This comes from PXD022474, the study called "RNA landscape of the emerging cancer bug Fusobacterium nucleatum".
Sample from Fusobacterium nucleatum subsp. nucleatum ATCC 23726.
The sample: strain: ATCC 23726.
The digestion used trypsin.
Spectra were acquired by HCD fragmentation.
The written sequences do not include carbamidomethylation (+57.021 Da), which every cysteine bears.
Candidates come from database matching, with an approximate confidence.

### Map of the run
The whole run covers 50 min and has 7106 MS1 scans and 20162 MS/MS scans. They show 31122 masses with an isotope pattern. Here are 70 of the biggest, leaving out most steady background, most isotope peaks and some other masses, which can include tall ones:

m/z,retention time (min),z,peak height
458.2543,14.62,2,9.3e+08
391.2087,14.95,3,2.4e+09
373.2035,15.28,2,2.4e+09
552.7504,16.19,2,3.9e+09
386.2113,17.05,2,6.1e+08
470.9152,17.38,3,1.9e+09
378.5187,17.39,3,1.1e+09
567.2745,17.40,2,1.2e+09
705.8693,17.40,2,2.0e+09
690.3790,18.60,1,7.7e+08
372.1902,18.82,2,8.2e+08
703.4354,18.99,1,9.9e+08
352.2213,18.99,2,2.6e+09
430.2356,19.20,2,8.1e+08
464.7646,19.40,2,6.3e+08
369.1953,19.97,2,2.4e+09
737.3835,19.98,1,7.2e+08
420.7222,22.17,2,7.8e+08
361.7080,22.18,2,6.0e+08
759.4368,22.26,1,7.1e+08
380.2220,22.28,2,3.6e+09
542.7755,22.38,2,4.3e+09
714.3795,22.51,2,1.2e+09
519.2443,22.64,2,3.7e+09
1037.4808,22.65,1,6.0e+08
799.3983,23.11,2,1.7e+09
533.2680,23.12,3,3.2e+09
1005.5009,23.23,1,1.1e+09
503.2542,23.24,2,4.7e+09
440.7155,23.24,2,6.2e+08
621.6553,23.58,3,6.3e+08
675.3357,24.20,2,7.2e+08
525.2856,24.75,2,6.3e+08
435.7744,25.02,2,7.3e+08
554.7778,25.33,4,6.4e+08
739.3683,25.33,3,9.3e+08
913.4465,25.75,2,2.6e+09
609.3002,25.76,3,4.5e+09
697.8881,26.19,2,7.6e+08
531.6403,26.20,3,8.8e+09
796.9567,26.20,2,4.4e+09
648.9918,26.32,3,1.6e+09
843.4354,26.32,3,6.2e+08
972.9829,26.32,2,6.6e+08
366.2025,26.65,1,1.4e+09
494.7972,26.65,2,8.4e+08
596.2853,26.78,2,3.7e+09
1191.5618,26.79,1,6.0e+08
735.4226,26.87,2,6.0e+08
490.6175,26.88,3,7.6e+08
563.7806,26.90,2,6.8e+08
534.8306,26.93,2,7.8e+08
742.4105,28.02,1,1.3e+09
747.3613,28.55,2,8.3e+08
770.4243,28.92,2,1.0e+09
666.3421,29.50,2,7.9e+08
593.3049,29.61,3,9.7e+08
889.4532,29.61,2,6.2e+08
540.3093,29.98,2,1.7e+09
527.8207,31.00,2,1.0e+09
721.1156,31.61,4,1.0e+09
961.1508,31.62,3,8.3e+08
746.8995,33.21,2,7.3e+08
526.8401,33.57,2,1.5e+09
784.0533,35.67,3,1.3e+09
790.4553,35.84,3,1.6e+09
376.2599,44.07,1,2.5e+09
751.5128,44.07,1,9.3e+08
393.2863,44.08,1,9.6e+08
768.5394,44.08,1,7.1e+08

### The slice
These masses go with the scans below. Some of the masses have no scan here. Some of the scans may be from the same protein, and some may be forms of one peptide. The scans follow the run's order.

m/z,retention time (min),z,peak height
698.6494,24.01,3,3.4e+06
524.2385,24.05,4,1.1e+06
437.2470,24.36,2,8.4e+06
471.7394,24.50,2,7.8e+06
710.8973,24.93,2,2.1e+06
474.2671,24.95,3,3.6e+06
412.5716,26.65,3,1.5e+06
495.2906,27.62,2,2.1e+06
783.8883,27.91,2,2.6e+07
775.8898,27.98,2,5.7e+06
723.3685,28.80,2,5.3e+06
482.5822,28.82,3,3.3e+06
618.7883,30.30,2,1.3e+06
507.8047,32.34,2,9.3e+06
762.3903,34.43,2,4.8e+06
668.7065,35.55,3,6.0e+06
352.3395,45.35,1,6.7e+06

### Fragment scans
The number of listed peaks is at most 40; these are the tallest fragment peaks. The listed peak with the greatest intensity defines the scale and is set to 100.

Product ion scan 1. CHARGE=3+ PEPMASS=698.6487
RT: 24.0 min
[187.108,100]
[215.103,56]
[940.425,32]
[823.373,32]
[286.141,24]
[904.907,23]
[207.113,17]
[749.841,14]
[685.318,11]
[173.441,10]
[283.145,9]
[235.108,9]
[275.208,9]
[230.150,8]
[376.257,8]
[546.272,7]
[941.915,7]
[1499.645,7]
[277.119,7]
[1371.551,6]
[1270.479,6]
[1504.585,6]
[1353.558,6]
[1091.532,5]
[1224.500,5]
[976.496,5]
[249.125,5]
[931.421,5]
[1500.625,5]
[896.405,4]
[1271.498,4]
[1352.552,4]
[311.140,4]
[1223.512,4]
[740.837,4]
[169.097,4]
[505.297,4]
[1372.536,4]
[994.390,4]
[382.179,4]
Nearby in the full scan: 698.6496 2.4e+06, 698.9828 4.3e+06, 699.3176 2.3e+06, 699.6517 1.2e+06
Sequences that fit:
- DVAYFEYDDRGEEETKK (confidence 0.99)
Peak identities:
[187.108,100] a2
[215.103,56] b2
[940.425,32] y15(2+)
[823.373,32] y13(2+)
[286.141,24] b3
[904.907,23] y14(2+)
[207.113,17] internal-AY-CO
[749.841,14] y12(2+)
[685.318,11] y11(2+)
[173.441,10] ?
[283.145,9] internal-YF-CO
[235.108,9] internal-AY
[275.208,9] y2
[230.150,8] internal-TK
[376.257,8] y3
[546.272,7] y9(2+)
[941.915,7] ?
[1499.645,7] ?
[277.119,7] internal-FE
[1371.551,6] ?
[1270.479,6] ?
[1504.585,6] ?
[1353.558,6] ?
[1091.532,5] y9
[1224.500,5] ?
[976.496,5] ?
[249.125,5] internal-FE-CO
[931.421,5] y15-H2O(2+)
[1500.625,5] ?
[896.405,4] ?
[1271.498,4] ?
[1352.552,4] ?
[311.140,4] internal-YF
[1223.512,4] ?
[740.837,4] y12-H2O(2+)
[169.097,4] ?
[505.297,4] y4
[1372.536,4] ?
[994.390,4] ?
[382.179,4] internal-AYF

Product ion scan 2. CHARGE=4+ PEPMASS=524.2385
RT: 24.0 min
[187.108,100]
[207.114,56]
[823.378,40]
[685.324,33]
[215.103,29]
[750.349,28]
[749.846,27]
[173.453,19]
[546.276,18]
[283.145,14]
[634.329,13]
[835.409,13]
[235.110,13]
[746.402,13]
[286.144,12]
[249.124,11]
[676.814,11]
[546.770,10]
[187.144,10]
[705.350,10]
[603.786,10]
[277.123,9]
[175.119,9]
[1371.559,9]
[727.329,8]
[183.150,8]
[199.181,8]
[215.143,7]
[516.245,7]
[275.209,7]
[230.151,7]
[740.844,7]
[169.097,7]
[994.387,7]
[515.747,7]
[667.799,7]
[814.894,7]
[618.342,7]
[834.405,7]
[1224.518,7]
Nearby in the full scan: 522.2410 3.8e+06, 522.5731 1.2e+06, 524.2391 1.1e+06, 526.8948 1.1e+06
The same neutral mass as scan 1, at another charge and at about the same time. Shared peaks include scan 1's b2, b3, y2, y9(2+), y11(2+), y12(2+) and y13(2+).
Sequences that fit:
- DVAYFEYDDRGEEETKK (confidence 0.99)
Peak identities:
[187.108,100] a2
[207.114,56] internal-AY-CO
[823.378,40] y13(2+)
[685.324,33] y11(2+)
[215.103,29] b2
[750.349,28] y12(2+) M+1
[749.846,27] y12(2+)
[173.453,19] ?
[546.276,18] y9(2+)
[283.145,14] ?
[634.329,13] ?
[835.409,13] ?
[235.110,13] internal-AY
[746.402,13] ?
[286.144,12] b3
[249.124,11] internal-FE-CO
[676.814,11] y11-NH3(2+)
[546.770,10] ?
[187.144,10] ?
[705.350,10] ?
[603.786,10] y10(2+)
[277.123,9] internal-FE
[175.119,9] ?
[1371.559,9] ?
[727.329,8] ?
[183.150,8] ?
[199.181,8] ?
[215.143,7] ?
[516.245,7] ?
[275.209,7] y2
[230.151,7] internal-TK
[740.844,7] y12-H2O(2+)
[169.097,7] ?
[994.387,7] ?
[515.747,7] ?
[667.799,7] ?
[814.894,7] ?
[618.342,7] ?
[834.405,7] ?
[1224.518,7] ?

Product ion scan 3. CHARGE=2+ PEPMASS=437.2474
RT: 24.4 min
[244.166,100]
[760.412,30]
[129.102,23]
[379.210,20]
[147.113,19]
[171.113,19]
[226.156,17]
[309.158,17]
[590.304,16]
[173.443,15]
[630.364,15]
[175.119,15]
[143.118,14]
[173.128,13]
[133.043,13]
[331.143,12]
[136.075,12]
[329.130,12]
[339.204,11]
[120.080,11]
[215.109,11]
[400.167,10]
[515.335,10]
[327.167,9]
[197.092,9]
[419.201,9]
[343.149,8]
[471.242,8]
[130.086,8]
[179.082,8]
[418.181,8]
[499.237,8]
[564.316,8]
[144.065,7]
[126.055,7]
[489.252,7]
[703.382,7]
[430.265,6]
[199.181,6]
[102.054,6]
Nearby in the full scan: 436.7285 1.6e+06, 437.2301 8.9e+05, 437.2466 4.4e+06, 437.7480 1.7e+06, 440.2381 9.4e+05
Sequences that fit:
- IGLCSVPK (confidence 0.99)
Peak identities:
[244.166,100] y2
[760.412,30] y7
[129.102,23] y1-H2O
[379.210,20] ?
[147.113,19] y1
[171.113,19] b2
[226.156,17] y2-H2O
[309.158,17] ?
[590.304,16] y5
[173.443,15] ?
[630.364,15] ?
[175.119,15] ?
[143.118,14] a2
[173.128,13] ?
[133.043,13] imm. C(cam)
[331.143,12] internal-GLC
[136.075,12] ?
[329.130,12] ?
[339.204,11] ?
[120.080,11] ?
[215.109,11] ?
[400.167,10] ?
[515.335,10] ?
[327.167,9] ?
[197.092,9] ?
[419.201,9] ?
[343.149,8] ?
[471.242,8] ?
[130.086,8] y1-NH3
[179.082,8] ?
[418.181,8] ?
[499.237,8] ?
[564.316,8] ?
[144.065,7] ?
[126.055,7] ?
[489.252,7] ?
[703.382,7] y6
[430.265,6] y4
[199.181,6] ?
[102.054,6] ?

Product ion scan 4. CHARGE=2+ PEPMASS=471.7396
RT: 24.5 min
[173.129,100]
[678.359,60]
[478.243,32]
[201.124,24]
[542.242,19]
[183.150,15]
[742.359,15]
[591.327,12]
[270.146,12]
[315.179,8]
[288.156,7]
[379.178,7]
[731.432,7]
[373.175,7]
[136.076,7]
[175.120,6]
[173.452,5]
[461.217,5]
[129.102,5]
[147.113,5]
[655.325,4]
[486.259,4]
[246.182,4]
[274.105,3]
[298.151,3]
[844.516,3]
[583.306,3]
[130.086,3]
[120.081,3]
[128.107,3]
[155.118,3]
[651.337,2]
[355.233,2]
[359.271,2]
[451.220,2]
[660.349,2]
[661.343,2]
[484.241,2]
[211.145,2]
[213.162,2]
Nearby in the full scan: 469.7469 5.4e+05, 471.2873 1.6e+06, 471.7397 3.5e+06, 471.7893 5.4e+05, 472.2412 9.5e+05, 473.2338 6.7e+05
Sequences that fit:
- SLSIYGM[+15.9949]R (confidence 0.99)
Peak identities:
[173.129,100] a2
[678.359,60] y6-CH4SO
[478.243,32] y4-CH4SO
[201.124,24] b2
[542.242,19] y4
[183.150,15] ?
[742.359,15] y6
[591.327,12] y5-CH4SO
[270.146,12] b3-H2O
[315.179,8] y3-CH4SO
[288.156,7] b3
[379.178,7] y3
[731.432,7] ?
[373.175,7] ?
[136.076,7] imm. Y
[175.120,6] y1
[173.452,5] ?
[461.217,5] ?
[129.102,5] ?
[147.113,5] ?
[655.325,4] y5
[486.259,4] ?
[246.182,4] ?
[274.105,3] ?
[298.151,3] ?
[844.516,3] ?
[583.306,3] ?
[130.086,3] ?
[120.081,3] ?
[128.107,3] ?
[155.118,3] ?
[651.337,2] ?
[355.233,2] ?
[359.271,2] ?
[451.220,2] ?
[660.349,2] ?
[661.343,2] ?
[484.241,2] ?
[211.145,2] ?
[213.162,2] ?

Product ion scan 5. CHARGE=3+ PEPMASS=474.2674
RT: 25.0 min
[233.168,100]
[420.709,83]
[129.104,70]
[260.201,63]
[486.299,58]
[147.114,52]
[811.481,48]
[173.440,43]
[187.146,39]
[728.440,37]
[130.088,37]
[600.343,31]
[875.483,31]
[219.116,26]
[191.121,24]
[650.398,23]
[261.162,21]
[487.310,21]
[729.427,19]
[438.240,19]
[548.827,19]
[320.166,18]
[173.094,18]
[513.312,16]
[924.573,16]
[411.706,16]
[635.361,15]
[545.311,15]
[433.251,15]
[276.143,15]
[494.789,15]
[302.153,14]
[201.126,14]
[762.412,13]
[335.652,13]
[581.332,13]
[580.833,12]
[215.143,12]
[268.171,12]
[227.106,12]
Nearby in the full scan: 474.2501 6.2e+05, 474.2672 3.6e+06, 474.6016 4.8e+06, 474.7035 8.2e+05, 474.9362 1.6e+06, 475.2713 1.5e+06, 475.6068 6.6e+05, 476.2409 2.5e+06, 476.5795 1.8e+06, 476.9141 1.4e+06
Sequences that fit:
- LFATIM[+15.9949]KNPELK (confidence 0.99)
Peak identities:
[233.168,100] a2
[420.709,83] ?
[129.104,70] y1-H2O
[260.201,63] y2
[486.299,58] y4
[147.114,52] y1
[811.481,48] y7-CH4SO
[173.440,43] ?
[187.146,39] ?
[728.440,37] y6
[130.088,37] y1-NH3
[600.343,31] y5
[875.483,31] y7
[219.116,26] ?
[191.121,24] ?
[650.398,23] ?
[261.162,21] b2
[487.310,21] ?
[729.427,19] ?
[438.240,19] y7(2+)
[548.827,19] y10-CH4SO(2+)
[320.166,18] internal-FAT
[173.094,18] ?
[513.312,16] y9-CH4SO(2+)
[924.573,16] ?
[411.706,16] ?
[635.361,15] ?
[545.311,15] y9(2+)
[433.251,15] b4
[276.143,15] ?
[494.789,15] y8(2+)
[302.153,14] internal-FAT-H2O
[201.126,14] ?
[762.412,13] ?
[335.652,13] ?
[581.332,13] y10(2+) M+1
[580.833,12] y10(2+)
[215.143,12] ?
[268.171,12] ?
[227.106,12] ?

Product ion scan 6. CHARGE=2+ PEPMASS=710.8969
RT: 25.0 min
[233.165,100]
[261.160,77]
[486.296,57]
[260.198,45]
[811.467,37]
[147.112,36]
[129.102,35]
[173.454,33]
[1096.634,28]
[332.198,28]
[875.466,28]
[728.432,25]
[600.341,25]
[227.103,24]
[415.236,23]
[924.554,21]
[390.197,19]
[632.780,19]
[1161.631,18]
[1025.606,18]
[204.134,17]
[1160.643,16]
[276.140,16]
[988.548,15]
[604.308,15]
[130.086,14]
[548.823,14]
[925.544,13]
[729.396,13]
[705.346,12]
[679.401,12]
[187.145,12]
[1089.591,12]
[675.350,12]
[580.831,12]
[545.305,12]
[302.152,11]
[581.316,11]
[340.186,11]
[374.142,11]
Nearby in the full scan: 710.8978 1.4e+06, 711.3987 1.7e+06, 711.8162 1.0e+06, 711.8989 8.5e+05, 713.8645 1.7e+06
Same neutral mass as scan 5, at another charge and at about the same time. The peaks in common include scan 5's y1, y2, y4, y5, y6, y7, y9(2+) and y10(2+).
Sequences that fit:
- LFATIM[+15.9949]KNPELK (confidence 0.99)
Peak identities:
[233.165,100] a2
[261.160,77] b2
[486.296,57] y4
[260.198,45] y2
[811.467,37] y7-CH4SO
[147.112,36] y1
[129.102,35] y1-H2O
[173.454,33] ?
[1096.634,28] y10-CH4SO
[332.198,28] b3
[875.466,28] y7
[728.432,25] y6
[600.341,25] y5
[227.103,24] internal-PE
[415.236,23] b4-H2O
[924.554,21] y8-CH4SO
[390.197,19] ?
[632.780,19] ?
[1161.631,18] ?
[1025.606,18] y9-CH4SO
[204.134,17] ?
[1160.643,16] y10
[276.140,16] internal-M[+15.9949]K
[988.548,15] y8
[604.308,15] ?
[130.086,14] y1-NH3
[548.823,14] y10-CH4SO(2+)
[925.544,13] ?
[729.396,13] ?
[705.346,12] ?
[679.401,12] ?
[187.145,12] ?
[1089.591,12] y9
[675.350,12] b6-H2O
[580.831,12] y10(2+)
[545.305,12] y9(2+)
[302.152,11] ?
[581.316,11] ?
[340.186,11] internal-PEL
[374.142,11] ?

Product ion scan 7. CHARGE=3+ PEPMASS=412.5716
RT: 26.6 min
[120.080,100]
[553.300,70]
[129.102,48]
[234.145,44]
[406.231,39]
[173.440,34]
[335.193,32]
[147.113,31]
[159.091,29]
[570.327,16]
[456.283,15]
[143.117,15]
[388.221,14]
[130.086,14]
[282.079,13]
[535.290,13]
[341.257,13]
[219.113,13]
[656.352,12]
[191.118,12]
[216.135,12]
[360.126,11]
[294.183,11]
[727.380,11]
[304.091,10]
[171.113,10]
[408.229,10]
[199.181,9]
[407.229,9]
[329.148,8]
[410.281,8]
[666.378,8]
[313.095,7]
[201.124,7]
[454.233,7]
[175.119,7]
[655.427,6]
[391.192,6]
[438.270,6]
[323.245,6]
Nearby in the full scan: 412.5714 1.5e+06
Sequences that fit:
- KLVDNIFATSK (confidence 0.99)
Peak identities:
[120.080,100] imm. F
[553.300,70] y5
[129.102,48] y1-H2O
[234.145,44] y2
[406.231,39] y4
[173.440,34] ?
[335.193,32] y3
[147.113,31] y1
[159.091,29] ?
[570.327,16] b5
[456.283,15] b4
[143.117,15] ?
[388.221,14] y4-H2O
[130.086,14] y1-NH3
[282.079,13] ?
[535.290,13] y5-H2O
[341.257,13] b3
[219.113,13] internal-FA
[656.352,12] ?
[191.118,12] internal-FA-CO
[216.135,12] y2-H2O
[360.126,11] ?
[294.183,11] ?
[727.380,11] ?
[304.091,10] ?
[171.113,10] ?
[408.229,10] ?
[199.181,9] ?
[407.229,9] b7-NH3(2+)
[329.148,8] internal-VDN
[410.281,8] ?
[666.378,8] y6
[313.095,7] ?
[201.124,7] ?
[454.233,7] ?
[175.119,7] ?
[655.427,6] ?
[391.192,6] ?
[438.270,6] b4-H2O
[323.245,6] b3-H2O

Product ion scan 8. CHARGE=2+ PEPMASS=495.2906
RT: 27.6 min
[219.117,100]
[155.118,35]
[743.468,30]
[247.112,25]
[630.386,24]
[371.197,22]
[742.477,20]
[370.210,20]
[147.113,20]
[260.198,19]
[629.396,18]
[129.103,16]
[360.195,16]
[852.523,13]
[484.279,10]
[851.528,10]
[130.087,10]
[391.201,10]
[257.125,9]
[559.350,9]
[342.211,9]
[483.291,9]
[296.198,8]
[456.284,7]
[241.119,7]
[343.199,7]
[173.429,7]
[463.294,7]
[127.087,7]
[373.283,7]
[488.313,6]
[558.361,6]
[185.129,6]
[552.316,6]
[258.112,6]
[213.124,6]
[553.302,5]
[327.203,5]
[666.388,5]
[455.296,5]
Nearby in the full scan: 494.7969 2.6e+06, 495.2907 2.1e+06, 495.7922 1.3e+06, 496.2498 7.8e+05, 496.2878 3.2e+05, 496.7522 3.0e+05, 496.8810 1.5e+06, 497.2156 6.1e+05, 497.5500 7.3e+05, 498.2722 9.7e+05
Sequences that fit:
- M[+15.9949]VIAAN[+0.9840]IIK (confidence 0.98)
Peak identities:
[219.117,100] a2
[155.118,35] ?
[743.468,30] y7
[247.112,25] b2
[630.386,24] y6
[371.197,22] internal-IAAN[+0.9840]
[742.477,20] ?
[370.210,20] ?
[147.113,20] y1
[260.198,19] y2
[629.396,18] ?
[129.103,16] y1-H2O
[360.195,16] b3
[852.523,13] ?
[484.279,10] ?
[851.528,10] ?
[130.087,10] y1-NH3
[391.201,10] ?
[257.125,9] ?
[559.350,9] y5
[342.211,9] ?
[483.291,9] ?
[296.198,8] b3-CH4SO
[456.284,7] ?
[241.119,7] ?
[343.199,7] ?
[173.429,7] ?
[463.294,7] prec-CH4SO(2+)
[127.087,7] ?
[373.283,7] y3
[488.313,6] y4
[558.361,6] ?
[185.129,6] internal-IA
[552.316,6] ?
[258.112,6] ?
[213.124,6] ?
[553.302,5] b6-CH4SO
[327.203,5] ?
[666.388,5] b7-CH4SO
[455.296,5] ?

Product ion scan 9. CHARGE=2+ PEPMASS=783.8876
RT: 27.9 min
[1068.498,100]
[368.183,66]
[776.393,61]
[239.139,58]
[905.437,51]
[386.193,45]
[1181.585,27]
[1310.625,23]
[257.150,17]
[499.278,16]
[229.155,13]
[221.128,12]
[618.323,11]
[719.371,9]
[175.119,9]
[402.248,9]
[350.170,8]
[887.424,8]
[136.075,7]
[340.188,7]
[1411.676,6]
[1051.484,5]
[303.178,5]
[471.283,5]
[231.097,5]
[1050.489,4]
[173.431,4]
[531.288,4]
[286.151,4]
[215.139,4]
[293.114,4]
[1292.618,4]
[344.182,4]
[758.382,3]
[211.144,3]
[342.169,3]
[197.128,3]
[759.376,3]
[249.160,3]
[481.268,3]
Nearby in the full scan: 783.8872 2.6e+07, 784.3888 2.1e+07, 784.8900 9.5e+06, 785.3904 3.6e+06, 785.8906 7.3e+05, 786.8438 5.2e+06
Sequences that fit:
- [+42.0106]-ITEIYEGTSEVQR (confidence 0.85)
Peak identities:
[1068.498,100] y9
[368.183,66] b3-H2O
[776.393,61] y7
[239.139,58] b2-H2O
[905.437,51] y8
[386.193,45] b3
[1181.585,27] y10
[1310.625,23] y11
[257.150,17] b2
[499.278,16] b4
[229.155,13] a2
[221.128,12] ?
[618.323,11] y5
[719.371,9] y6
[175.119,9] y1
[402.248,9] y3
[350.170,8] ?
[887.424,8] y8-H2O
[136.075,7] imm. Y
[340.188,7] ?
[1411.676,6] y12
[1051.484,5] y9-H2O M+1
[303.178,5] y2
[471.283,5] a4
[231.097,5] internal-TE
[1050.489,4] y9-H2O
[173.431,4] ?
[531.288,4] y4
[286.151,4] y2-NH3
[215.139,4] ?
[293.114,4] internal-YE
[1292.618,4] y11-H2O
[344.182,4] internal-TEI
[758.382,3] y7-H2O
[211.144,3] ?
[342.169,3] ?
[197.128,3] ?
[759.376,3] ?
[249.160,3] ?
[481.268,3] b4-H2O

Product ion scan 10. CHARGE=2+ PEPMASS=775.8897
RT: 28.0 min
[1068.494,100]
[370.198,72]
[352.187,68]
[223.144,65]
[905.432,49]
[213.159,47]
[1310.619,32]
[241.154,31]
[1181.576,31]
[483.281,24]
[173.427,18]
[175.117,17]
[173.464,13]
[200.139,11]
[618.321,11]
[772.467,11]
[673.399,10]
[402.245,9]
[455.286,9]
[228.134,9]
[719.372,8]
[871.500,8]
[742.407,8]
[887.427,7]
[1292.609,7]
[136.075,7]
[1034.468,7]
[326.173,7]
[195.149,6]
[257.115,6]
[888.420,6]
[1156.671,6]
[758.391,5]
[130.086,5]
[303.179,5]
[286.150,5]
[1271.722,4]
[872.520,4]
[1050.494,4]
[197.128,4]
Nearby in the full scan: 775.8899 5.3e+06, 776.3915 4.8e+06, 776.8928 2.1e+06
Relative to scan 9, this peptide measures about 16.00 Da lighter. Recurring here: scan 9's y2, y3, y5, y6, y8, y9, y10 and y11. Shifted by that mass: that scan's b2 to 241.15, b3 to 370.20, b4 to 483.28.
Sequences that fit:
- [+26.0157]-ITEIYEGTSEVQR (confidence 0.90)
Peak identities:
[1068.494,100] y9
[370.198,72] b3
[352.187,68] b3-H2O
[223.144,65] b2-H2O
[905.432,49] y8
[213.159,47] a2
[1310.619,32] y11
[241.154,31] b2
[1181.576,31] y10
[483.281,24] b4
[173.427,18] ?
[175.117,17] y1
[173.464,13] ?
[200.139,11] internal-VQ-CO
[618.321,11] y5
[772.467,11] ?
[673.399,10] ?
[402.245,9] y3
[455.286,9] a4
[228.134,9] internal-VQ
[719.372,8] y6
[871.500,8] ?
[742.407,8] ?
[887.427,7] y8-H2O
[1292.609,7] y11-H2O
[136.075,7] imm. Y
[1034.468,7] ?
[326.173,7] ?
[195.149,6] ?
[257.115,6] ?
[888.420,6] ?
[1156.671,6] ?
[758.391,5] ?
[130.086,5] ?
[303.179,5] y2
[286.150,5] y2-NH3
[1271.722,4] ?
[872.520,4] ?
[1050.494,4] y9-H2O
[197.128,4] ?

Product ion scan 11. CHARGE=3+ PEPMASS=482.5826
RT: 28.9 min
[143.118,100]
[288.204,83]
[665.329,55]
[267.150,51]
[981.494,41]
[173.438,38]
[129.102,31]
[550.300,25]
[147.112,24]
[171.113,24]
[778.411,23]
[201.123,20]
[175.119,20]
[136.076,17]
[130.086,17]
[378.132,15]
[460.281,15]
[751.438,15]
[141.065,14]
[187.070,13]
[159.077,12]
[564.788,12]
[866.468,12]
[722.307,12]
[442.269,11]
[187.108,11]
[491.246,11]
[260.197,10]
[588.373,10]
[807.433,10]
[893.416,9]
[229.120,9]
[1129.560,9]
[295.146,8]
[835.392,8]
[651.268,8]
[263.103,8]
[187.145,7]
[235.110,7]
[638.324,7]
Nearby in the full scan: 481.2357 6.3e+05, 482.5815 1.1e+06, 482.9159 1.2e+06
Sequences that fit:
- AVFFDDYKEALK (confidence 0.99)
Peak identities:
[143.118,100] a2
[288.204,83] ?
[665.329,55] ?
[267.150,51] ?
[981.494,41] y8
[173.438,38] ?
[129.102,31] y1-H2O
[550.300,25] ?
[147.112,24] y1
[171.113,24] b2
[778.411,23] ?
[201.123,20] ?
[175.119,20] ?
[136.076,17] imm. Y
[130.086,17] y1-NH3
[378.132,15] internal-FDD
[460.281,15] y4
[751.438,15] y6
[141.065,14] ?
[187.070,13] ?
[159.077,12] ?
[564.788,12] y9(2+)
[866.468,12] y7
[722.307,12] ?
[442.269,11] y4-H2O
[187.108,11] ?
[491.246,11] y8(2+)
[260.197,10] y2
[588.373,10] y5
[807.433,10] ?
[893.416,9] ?
[229.120,9] ?
[1129.560,9] ?
[295.146,8] ?
[835.392,8] ?
[651.268,8] ?
[263.103,8] ?
[187.145,7] ?
[235.110,7] ?
[638.324,7] y10(2+)

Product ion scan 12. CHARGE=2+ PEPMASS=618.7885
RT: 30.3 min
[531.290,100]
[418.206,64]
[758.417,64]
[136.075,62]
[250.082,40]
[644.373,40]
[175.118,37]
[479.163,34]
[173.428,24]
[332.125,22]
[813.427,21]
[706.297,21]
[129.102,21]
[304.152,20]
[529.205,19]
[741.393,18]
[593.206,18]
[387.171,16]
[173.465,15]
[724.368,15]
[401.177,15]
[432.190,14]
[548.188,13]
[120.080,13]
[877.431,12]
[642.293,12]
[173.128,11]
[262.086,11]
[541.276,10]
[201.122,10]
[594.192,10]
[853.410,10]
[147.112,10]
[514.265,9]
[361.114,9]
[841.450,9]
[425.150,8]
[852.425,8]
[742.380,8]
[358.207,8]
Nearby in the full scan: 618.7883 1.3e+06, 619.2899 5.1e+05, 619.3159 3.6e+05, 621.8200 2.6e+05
Sequences that fit:
- [-17.0265]-QGYM[+15.9949]NLLNER (confidence 0.99)
Peak identities:
[531.290,100] y4
[418.206,64] y3
[758.417,64] y6
[136.075,62] imm. Y
[250.082,40] ?
[644.373,40] y5
[175.118,37] y1
[479.163,34] b4
[173.428,24] ?
[332.125,22] b3
[813.427,21] ?
[706.297,21] b6
[129.102,21] ?
[304.152,20] ?
[529.205,19] b5-CH4SO
[741.393,18] y6-NH3
[593.206,18] b5
[387.171,16] ?
[173.465,15] ?
[724.368,15] ?
[401.177,15] y3-NH3
[432.190,14] ?
[548.188,13] ?
[120.080,13] ?
[877.431,12] ?
[642.293,12] b6-CH4SO
[173.128,11] ?
[262.086,11] internal-M[+15.9949]N
[541.276,10] ?
[201.122,10] ?
[594.192,10] ?
[853.410,10] ?
[147.112,10] ?
[514.265,9] y4-NH3
[361.114,9] ?
[841.450,9] y7-CH4SO
[425.150,8] internal-YM[+15.9949]N
[852.425,8] ?
[742.380,8] ?
[358.207,8] ?

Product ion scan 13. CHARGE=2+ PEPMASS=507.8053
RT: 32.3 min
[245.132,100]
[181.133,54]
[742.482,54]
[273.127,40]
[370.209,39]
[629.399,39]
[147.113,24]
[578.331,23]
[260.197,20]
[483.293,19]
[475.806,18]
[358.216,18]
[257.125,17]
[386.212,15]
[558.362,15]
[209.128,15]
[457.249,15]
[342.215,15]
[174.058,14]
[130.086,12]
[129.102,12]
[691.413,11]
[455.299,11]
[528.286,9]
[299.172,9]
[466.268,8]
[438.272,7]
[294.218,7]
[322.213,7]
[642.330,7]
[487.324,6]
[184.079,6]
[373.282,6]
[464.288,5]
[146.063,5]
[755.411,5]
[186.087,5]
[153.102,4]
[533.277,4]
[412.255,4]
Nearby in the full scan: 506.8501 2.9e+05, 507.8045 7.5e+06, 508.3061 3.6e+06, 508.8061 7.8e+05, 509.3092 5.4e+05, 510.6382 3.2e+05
Relative to scan 8, this peptide measures about 25.03 Da heavier. Shared peaks include scan 8's y1, y2 and y3.
Sequences that fit:
- [+42.0106]-MVIAANIIK (confidence 0.90)
Peak identities:
[245.132,100] a2
[181.133,54] ?
[742.482,54] y7
[273.127,40] b2
[370.209,39] internal-IAAN
[629.399,39] y6
[147.113,24] y1
[578.331,23] ?
[260.197,20] y2
[483.293,19] ?
[475.806,18] ?
[358.216,18] a3
[257.125,17] internal-AAN
[386.212,15] b3
[558.362,15] y5
[209.128,15] ?
[457.249,15] b4
[342.215,15] ?
[174.058,14] b1
[130.086,12] y1-NH3
[129.102,12] y1-H2O
[691.413,11] ?
[455.299,11] ?
[528.286,9] b5
[299.172,9] internal-ANI
[466.268,8] ?
[438.272,7] ?
[294.218,7] ?
[322.213,7] ?
[642.330,7] b6
[487.324,6] y4
[184.079,6] ?
[373.282,6] y3
[464.288,5] ?
[146.063,5] a1
[755.411,5] b7
[186.087,5] internal-AN
[153.102,4] ?
[533.277,4] ?
[412.255,4] internal-ANII

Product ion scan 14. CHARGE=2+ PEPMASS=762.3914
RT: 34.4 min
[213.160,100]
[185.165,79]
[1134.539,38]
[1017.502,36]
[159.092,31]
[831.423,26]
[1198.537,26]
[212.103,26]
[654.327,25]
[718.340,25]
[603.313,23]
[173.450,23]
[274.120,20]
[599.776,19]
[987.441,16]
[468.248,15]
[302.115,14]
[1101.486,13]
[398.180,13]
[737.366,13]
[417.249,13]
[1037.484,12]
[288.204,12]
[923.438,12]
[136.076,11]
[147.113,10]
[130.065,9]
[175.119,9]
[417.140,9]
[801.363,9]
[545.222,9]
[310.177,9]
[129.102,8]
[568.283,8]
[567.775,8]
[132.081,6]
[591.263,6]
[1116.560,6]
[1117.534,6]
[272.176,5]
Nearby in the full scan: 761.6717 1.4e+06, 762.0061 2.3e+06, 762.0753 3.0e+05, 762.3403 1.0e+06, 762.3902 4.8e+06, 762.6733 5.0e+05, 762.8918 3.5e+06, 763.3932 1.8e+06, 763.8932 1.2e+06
Sequences that fit:
- VLLPNWM[+15.9949]WGTYK (confidence 0.99)
Peak identities:
[213.160,100] b2
[185.165,79] a2
[1134.539,38] y9-CH4SO
[1017.502,36] ?
[159.092,31] imm. W
[831.423,26] ?
[1198.537,26] y9
[212.103,26] internal-PN
[654.327,25] y5
[718.340,25] ?
[603.313,23] ?
[173.450,23] ?
[274.120,20] ?
[599.776,19] y9(2+)
[987.441,16] y7
[468.248,15] y4
[302.115,14] ?
[1101.486,13] y8
[398.180,13] internal-PNW
[737.366,13] y6-CH4SO
[417.249,13] ?
[1037.484,12] y8-CH4SO
[288.204,12] ?
[923.438,12] y7-CH4SO
[136.076,11] imm. Y
[147.113,10] y1
[130.065,9] ?
[175.119,9] ?
[417.140,9] ?
[801.363,9] y6
[545.222,9] internal-PNWM[+15.9949]
[310.177,9] y2
[129.102,8] y1-H2O
[568.283,8] ?
[567.775,8] y9-CH4SO(2+)
[132.081,6] ?
[591.263,6] y9-NH3(2+)
[1116.560,6] ?
[1117.534,6] ?
[272.176,5] ?
Looks chimeric with: DWDYNSGTNNVWLDADELR (3+, m/z 761.67): y1 175.12, y2 288.20, b2 302.12, b3 417.14, y3 417.25, y5 603.31, y6 718.34, y7 831.42, y8 1017.50

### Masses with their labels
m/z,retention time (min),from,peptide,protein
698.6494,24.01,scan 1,DVAYFEYDDRGEEETKK,Aminotransferase (D5RC12)
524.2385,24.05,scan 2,DVAYFEYDDRGEEETKK,Aminotransferase (D5RC12)
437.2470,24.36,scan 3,IGLCSVPK,Aminotransferase (D5RC12)
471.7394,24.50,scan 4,SLSIYGM[+15.9949]R,Aminotransferase (D5RC12)
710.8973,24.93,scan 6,LFATIM[+15.9949]KNPELK,Aminotransferase (D5RC12)
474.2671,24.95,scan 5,LFATIM[+15.9949]KNPELK,Aminotransferase (D5RC12)
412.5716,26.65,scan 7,KLVDNIFATSK,Aminotransferase (D5RC12)
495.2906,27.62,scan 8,M[+15.9949]VIAAN[+0.9840]IIK,bcd2
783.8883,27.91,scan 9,[+42.0106]-ITEIYEGTSEVQR,bcd2
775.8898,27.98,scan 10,[+26.0157]-ITEIYEGTSEVQR,bcd2
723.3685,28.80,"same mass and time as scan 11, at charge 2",AVFFDDYKEALK,Aminotransferase (D5RC12)
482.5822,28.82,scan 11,AVFFDDYKEALK,Aminotransferase (D5RC12)
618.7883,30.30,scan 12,[-17.0265]-QGYM[+15.9949]NLLNER,Aminotransferase (D5RC12)
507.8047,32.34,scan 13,[+42.0106]-MVIAANIIK,bcd2
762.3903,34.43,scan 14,VLLPNWM[+15.9949]WGTYK,Aminotransferase (D5RC12)
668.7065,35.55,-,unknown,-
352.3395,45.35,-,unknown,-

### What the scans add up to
- Scans 1, 2, 3, 4, 5, 6, 7, 11, 12 and 14: 8 peptides of Aminotransferase (HMPREF0397_0747, D5RC12). These scans cover residues 10-20, 87-98, 128-139, 221-237, 260-267, 306-317, 325-334 and 389-396 of its 415 residues.
- Scans 8, 9, 10 and 13: 2 peptides of Acyl-CoA dehydrogenase, C-terminal domain protein (bcd2, D5RDU9). These scans cover residues 360-381 of its 381 residues.